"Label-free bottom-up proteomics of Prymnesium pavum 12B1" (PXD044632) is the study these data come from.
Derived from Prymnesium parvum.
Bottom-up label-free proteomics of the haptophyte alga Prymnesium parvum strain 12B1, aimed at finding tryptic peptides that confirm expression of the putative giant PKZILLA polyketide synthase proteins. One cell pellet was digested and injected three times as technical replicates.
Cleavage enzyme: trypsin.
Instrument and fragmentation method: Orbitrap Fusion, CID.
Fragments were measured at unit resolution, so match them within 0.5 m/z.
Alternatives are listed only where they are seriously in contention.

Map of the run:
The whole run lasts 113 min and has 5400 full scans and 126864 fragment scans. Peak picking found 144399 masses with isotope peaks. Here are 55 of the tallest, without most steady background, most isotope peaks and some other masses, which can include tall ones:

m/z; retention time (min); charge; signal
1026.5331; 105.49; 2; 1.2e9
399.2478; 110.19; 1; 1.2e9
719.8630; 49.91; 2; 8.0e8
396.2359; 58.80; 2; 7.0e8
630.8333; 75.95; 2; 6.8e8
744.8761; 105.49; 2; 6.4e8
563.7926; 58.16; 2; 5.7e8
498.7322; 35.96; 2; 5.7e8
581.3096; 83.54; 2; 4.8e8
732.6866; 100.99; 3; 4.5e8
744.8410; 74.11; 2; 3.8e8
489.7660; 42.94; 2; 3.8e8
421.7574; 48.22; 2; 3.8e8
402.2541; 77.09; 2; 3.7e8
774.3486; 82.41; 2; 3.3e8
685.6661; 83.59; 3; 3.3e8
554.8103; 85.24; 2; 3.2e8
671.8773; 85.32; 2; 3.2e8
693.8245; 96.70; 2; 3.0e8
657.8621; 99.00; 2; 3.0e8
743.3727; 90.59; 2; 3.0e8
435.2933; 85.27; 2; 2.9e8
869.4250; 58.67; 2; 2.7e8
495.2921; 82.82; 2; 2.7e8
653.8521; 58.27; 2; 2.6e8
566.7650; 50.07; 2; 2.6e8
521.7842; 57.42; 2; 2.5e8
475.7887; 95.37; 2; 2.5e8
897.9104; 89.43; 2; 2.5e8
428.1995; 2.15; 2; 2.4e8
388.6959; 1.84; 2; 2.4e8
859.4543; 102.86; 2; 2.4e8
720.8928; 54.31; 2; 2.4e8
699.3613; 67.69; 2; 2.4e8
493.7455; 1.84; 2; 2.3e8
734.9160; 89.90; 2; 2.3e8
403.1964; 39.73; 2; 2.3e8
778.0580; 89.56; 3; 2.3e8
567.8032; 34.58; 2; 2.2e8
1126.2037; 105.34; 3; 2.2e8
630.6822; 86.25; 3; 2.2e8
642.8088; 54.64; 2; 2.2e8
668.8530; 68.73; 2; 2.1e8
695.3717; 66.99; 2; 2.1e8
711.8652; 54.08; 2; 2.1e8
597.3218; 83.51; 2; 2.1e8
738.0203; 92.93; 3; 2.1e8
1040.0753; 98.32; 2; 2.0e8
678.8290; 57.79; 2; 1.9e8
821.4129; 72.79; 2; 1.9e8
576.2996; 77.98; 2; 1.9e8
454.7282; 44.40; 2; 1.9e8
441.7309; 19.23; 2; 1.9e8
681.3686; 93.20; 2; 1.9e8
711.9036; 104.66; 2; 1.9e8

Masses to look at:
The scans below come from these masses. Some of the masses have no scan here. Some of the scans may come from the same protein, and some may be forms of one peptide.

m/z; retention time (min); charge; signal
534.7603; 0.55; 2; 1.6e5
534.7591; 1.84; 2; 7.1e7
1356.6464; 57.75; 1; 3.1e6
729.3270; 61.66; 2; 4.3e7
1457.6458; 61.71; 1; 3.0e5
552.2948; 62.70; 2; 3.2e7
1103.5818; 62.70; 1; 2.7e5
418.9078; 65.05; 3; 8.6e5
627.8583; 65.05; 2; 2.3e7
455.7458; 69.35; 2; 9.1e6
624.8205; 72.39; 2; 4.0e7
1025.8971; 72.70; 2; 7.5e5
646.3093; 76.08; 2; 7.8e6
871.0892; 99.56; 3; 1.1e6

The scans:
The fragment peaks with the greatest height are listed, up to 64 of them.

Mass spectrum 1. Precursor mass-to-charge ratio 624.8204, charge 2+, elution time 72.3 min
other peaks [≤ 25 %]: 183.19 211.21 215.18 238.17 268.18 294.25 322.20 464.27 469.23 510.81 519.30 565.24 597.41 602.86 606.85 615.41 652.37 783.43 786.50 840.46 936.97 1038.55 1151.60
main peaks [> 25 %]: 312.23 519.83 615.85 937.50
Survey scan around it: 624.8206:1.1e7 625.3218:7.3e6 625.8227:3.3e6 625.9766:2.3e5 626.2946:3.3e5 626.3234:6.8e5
Peak annotations: y2 322.20; y4 464.27; y6 652.37; y7 783.43; y8 840.46; y9 937.50; y9++ 469.23; y10 1038.55; y10++ 519.83; b2 211.21; b3 312.23; b6 597.41; y10-H2O++ 510.81; b3-H2O 294.25; a2 183.19; precursor-H2O++ 615.85
Call: PLTPGMSTAAFR (prob. 0.99)

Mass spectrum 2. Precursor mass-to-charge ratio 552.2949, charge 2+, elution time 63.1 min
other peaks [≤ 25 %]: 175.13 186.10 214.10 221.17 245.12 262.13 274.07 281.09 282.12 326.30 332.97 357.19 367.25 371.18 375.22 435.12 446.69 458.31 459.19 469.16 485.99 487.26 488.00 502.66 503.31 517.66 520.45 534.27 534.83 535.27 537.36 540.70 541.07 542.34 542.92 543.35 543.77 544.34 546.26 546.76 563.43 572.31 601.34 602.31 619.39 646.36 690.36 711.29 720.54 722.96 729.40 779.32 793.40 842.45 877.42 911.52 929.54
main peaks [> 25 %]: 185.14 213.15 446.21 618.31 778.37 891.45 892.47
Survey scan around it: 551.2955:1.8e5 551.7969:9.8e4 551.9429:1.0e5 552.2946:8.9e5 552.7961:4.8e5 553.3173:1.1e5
Peak annotations: y1 175.13; y2 262.13; y3 375.22; y4 503.31; y5 618.31; y6 778.37; y7 891.45; y7++ 446.21; b2 213.15; b3 326.30; b5 601.34; b6 729.40; b7 842.45; b8 929.54; y2-NH3 245.12; y3-H2O 357.19; b6-H2O 711.29; b8-H2O 911.52; a2 185.14; a4 458.31; precursor-H2O++ 543.35; b5 M+1 602.31; y5 M+1 619.39; y6 M+1 779.32; y7 M+1 892.47
Call: VLLC[Carbamidomethyl]DQLSR (prob. 0.99)

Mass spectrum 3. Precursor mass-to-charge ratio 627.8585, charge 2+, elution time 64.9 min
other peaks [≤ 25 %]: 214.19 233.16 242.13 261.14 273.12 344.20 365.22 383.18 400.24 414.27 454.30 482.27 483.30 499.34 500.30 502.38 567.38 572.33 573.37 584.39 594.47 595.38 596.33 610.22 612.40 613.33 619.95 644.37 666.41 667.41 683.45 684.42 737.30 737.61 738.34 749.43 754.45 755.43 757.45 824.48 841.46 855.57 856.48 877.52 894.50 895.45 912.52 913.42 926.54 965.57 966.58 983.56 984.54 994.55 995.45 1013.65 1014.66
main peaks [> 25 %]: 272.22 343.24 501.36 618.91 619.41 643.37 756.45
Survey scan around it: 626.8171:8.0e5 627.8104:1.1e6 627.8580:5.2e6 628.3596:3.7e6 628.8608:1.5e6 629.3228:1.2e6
Peak annotations: y2 272.22; y3 343.24; y4 414.27; y5 501.36; y6 572.33; y7 643.37; y8 756.45; y9 855.57; y10 926.54; y11 1013.65; b2 242.13; b4 400.24; b5 499.34; b6 612.40; b7 683.45; b8 754.45; b9 841.46; b10 912.52; b11 983.56; b4-NH3 383.18; b5-NH3 482.27; b6-H2O 594.47; b6-NH3 595.38; b7-NH3 666.41; b9-NH3 824.48; b10-H2O 894.50; b11-H2O 965.57; b11-NH3 966.58; a2 214.19; a6 584.39; precursor-H2O++ 618.91; b5 M+1 500.30; y5 M+1 502.38; y6 M+1 573.37; b6-NH3 M+1 596.33; b6 M+1 613.33; y7 M+1 644.37; b7-NH3 M+1 667.41; b7 M+1 684.42; b8 M+1 755.43; y8 M+1 757.45; y9 M+1 856.48; b10 M+1 913.42; b11 M+1 984.54; y11 M+1 1014.66
Call: QLSAVIAASAAPR (prob. 0.99)

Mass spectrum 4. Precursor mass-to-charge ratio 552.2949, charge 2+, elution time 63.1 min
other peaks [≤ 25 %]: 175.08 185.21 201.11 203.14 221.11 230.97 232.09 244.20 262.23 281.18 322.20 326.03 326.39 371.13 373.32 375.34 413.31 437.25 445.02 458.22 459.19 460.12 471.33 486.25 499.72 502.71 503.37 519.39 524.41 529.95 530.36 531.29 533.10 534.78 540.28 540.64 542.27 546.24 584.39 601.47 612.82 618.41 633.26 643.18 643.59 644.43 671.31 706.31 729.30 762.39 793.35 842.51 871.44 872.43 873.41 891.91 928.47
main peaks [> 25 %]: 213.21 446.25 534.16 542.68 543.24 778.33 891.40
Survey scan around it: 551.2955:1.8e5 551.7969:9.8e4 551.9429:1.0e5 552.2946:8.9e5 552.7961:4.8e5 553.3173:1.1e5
Same precursor as scan 2 and at about the same time. The peaks in common include that scan's y1, y2, y3, y4, y5, y6, y7 and y7++.
Peak annotations: y1 175.08; y2 262.23; y3 375.34; y4 503.37; y5 618.41; y6 778.33; y7 891.40; y7++ 446.25; y8++ 502.71; b2 213.21; b3 326.03; b5 601.47; b6 729.30; b7 842.51; y2-H2O 244.20; a2 185.21; precursor-H2O++ 543.24
Call: VLLC[Carbamidomethyl]DQLSR (prob. 0.99)

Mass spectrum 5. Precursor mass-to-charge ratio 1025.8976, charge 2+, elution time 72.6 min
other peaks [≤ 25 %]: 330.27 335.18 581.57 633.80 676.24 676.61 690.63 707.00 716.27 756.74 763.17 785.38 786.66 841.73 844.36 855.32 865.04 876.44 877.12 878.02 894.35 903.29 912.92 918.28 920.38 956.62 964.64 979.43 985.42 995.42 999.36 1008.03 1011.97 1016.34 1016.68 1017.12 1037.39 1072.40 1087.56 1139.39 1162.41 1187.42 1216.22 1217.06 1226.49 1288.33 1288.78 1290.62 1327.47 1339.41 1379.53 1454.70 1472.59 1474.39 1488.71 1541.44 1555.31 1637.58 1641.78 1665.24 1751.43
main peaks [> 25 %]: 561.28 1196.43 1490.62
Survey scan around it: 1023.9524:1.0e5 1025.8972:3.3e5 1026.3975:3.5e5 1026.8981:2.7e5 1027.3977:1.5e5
Peak annotations: y2 335.18; y4 561.28; y5 676.24; y6 763.17; y8 979.43; y9 1139.39; y10 1196.43; y11 1327.47; y12 1474.39; y13 1637.58; y14++ 876.44; b7 855.32; b9 1072.40; b10 1187.42; b13 1490.62; b8-H2O 894.35; b13-H2O 1472.59; precursor-H2O++ 1017.12
Call: SVLNYM[Oxidation]MGC[Carbamidomethyl]DTSDPEC[Carbamidomethyl]R (prob. 0.95)

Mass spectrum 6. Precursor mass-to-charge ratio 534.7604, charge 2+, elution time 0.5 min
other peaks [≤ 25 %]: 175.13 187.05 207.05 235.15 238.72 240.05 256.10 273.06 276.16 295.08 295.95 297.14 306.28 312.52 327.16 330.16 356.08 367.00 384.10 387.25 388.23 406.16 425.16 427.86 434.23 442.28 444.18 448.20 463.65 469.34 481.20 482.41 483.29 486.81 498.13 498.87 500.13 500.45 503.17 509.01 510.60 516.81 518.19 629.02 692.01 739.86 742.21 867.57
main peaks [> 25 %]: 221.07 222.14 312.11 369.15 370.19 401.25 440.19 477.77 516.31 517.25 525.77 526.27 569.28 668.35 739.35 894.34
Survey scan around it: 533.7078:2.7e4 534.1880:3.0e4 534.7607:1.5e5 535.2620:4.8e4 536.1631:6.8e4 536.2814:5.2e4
Peak annotations: y1 175.13; y3 440.19; y4 569.28; y5 668.35; y6 739.35; y6++ 370.19; y7 867.57; y7++ 434.23; y8++ 477.77; b3 330.16; b4 401.25; b5 500.13; b8 894.34; y4-H2O++ 276.16; b4-NH3 384.10; b5-NH3 483.29; y2 or b3-H2O 312.11; precursor-H2O++ 525.77
Call: NSQAVEQHR (prob. 0.99)

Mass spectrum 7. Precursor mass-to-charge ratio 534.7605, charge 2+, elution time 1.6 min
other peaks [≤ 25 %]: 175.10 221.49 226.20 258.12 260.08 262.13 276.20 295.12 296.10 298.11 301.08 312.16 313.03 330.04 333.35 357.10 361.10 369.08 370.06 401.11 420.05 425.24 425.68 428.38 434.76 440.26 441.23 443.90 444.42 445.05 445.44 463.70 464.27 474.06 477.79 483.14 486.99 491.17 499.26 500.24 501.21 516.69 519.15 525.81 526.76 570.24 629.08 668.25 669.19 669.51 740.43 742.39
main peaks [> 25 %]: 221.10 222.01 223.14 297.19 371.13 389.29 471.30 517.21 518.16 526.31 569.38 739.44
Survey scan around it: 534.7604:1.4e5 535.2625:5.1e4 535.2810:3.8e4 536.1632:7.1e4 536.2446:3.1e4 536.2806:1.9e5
The same precursor as scan 6. Recurring here: that scan's b4, b5, y1, y3, y4, y5, y6 and y8++.
Peak annotations: y1 175.10; y3 440.26; y4 569.38; y5 668.25; y6 739.44; y8++ 477.79; b3 330.04; b4 401.11; b5 500.24; y2-NH3 295.12; y2 or b3-H2O 312.16; precursor-H2O++ 525.81; y3 M+1 441.23; b5 M+1 501.21; y4 M+1 570.24; y5 M+1 669.19; y6 M+1 740.43
Call: NSQAVEQHR (prob. 0.99)

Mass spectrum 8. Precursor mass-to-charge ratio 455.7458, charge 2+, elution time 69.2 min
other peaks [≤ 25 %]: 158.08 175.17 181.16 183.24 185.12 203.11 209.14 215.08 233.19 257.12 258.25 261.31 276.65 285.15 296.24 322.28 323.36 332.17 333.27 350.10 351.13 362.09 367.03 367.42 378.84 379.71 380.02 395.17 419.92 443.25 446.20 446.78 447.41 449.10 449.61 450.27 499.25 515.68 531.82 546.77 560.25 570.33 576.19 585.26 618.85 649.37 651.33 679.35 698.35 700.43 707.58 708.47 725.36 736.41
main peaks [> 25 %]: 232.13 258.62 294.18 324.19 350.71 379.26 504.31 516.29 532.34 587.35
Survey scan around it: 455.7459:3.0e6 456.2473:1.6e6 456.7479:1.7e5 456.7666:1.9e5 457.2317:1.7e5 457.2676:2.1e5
Peak annotations: y1 175.17; y2 232.13; y3 379.26; y4 516.29; y4++ 258.62; y5 587.35; y5++ 294.18; y6 700.43; y6++ 350.71; b3 324.19; b4 395.17; b5 532.34; b6 679.35; b7 736.41; y1-NH3 158.08; y2-NH3 215.08; y5-NH3 570.33; a2 183.24; a3 296.24; a5 504.31; a7 708.47; precursor-H2O++ 446.78
Call: [Gln->pyro-Glu]-QVLAHFGR (prob. 0.99)

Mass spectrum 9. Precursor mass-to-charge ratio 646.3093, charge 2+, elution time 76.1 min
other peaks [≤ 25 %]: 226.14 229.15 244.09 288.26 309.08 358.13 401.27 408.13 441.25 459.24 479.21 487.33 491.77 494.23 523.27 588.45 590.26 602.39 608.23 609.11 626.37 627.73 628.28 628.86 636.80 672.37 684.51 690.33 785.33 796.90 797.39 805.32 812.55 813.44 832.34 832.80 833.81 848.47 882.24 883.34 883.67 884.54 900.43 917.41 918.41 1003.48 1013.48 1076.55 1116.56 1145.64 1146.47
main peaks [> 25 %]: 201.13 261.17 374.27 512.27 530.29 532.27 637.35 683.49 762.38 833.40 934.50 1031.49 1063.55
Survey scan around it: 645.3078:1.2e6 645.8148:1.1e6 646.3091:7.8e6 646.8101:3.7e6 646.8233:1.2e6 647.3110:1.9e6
Peak annotations: y2 261.17; y3 374.27; y4 487.33; y5 602.39; y6 762.38; y7 833.40; y8 934.50; y9 1063.55; y9++ 532.27; b2 229.15; b3 358.13; b4 459.24; b5 530.29; b6 690.33; b7 805.32; b8 918.41; b9 1031.49; b10 1145.64; y2-NH3 244.09; y8-NH3 917.41; b4-H2O 441.25; b5-H2O 512.27; b6-H2O 672.37; b8-H2O 900.43; b9-H2O 1013.48; a2 201.13; a9 1003.48; precursor-H2O++ 637.35; b10 M+1 1146.47
Call: DLETAC[Carbamidomethyl]DLINK (prob. 0.99)

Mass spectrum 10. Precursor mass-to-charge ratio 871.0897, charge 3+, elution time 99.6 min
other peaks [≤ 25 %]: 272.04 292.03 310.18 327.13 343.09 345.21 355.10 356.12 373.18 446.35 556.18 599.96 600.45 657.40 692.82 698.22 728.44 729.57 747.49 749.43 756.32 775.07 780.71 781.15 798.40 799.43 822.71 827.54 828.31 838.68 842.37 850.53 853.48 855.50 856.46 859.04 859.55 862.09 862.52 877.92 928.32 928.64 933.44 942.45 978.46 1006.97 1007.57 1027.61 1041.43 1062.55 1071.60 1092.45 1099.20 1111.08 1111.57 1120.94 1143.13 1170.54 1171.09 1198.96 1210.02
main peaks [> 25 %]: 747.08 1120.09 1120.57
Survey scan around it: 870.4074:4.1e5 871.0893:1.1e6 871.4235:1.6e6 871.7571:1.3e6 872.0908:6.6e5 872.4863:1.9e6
Peak annotations: y8 827.54; y11++ 599.96; y12++ 657.40; y14++ 749.43; y19++ 1071.60; y20++ 1120.09; y20+++ 747.08; b2 272.04; b3 373.18; b8 928.32; a3 345.21; y7 or b6 728.44; b16++ or y17++ 942.45
Call: [Formyl]-ENTPEEEAWLADKDKVPIWAGGK (prob. 0.85)

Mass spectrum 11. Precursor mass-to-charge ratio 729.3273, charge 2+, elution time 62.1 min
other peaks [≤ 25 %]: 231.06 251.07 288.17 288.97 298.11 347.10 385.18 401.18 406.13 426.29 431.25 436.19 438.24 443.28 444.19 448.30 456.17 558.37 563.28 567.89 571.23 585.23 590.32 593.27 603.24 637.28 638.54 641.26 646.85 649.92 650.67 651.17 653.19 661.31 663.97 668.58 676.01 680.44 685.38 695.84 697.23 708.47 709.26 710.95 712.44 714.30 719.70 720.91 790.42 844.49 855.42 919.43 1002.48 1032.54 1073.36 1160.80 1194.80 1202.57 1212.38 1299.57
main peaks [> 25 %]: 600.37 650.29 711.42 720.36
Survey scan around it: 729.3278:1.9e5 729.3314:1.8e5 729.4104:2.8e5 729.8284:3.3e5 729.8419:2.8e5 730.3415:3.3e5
Peak annotations: y3 347.10; y4 448.30; y5 563.28; y7 855.42; y8 1002.48; y10 1202.57; y11 1299.57; y11++ 650.29; b4 385.18; b5 456.17; b6 603.24; y4-NH3 431.25; b5-H2O 438.24; b6-H2O 585.23; b7-H2O 714.30; precursor-H2O++ 720.36
Call: GTPEAFEYDTTAR (prob. 0.99)

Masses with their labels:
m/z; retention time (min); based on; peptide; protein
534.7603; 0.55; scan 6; NSQAVEQHR; Uncharacterized protein (A0AB34JKP4)
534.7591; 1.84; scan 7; NSQAVEQHR; Uncharacterized protein (A0AB34JKP4)
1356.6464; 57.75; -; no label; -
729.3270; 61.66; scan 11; GTPEAFEYDTTAR; Uncharacterized protein (A0AB34JKP4)
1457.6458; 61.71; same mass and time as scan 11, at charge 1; GTPEAFEYDTTAR; Uncharacterized protein (A0AB34JKP4)
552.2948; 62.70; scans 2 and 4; VLLC[Carbamidomethyl]DQLSR; Uncharacterized protein (A0AB34JKP4)
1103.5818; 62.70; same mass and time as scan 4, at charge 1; VLLC[Carbamidomethyl]DQLSR; Uncharacterized protein (A0AB34JKP4)
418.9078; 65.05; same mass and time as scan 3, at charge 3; QLSAVIAASAAPR; Uncharacterized protein (A0AB34JKP4)
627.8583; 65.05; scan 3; QLSAVIAASAAPR; Uncharacterized protein (A0AB34JKP4)
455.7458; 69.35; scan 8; [Gln->pyro-Glu]-QVLAHFGR; Uncharacterized protein (A0AB34JKP4)
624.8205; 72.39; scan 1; PLTPGMSTAAFR; Uncharacterized protein (A0AB34JKP4)
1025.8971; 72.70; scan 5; SVLNYM[Oxidation]MGC[Carbamidomethyl]DTSDPEC[Carbamidomethyl]R; Uncharacterized protein (A0AB34JKP4)
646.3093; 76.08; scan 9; DLETAC[Carbamidomethyl]DLINK; Uncharacterized protein (A0AB34JKP4)
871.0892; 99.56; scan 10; [Formyl]-ENTPEEEAWLADKDKVPIWAGGK; Uncharacterized protein (A0AB34JKP4)

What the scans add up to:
- Scans 1, 2, 3, 4, 5, 6, 7, 8, 9, 10 and 11: 9 peptides of Uncharacterized protein (AB1Y20_017598, A0AB34JKP4). These scans cover residues 2-26, 30-46, 103-111, 116-128, 166-176, 191-207 and 218-240 of its 250 residues.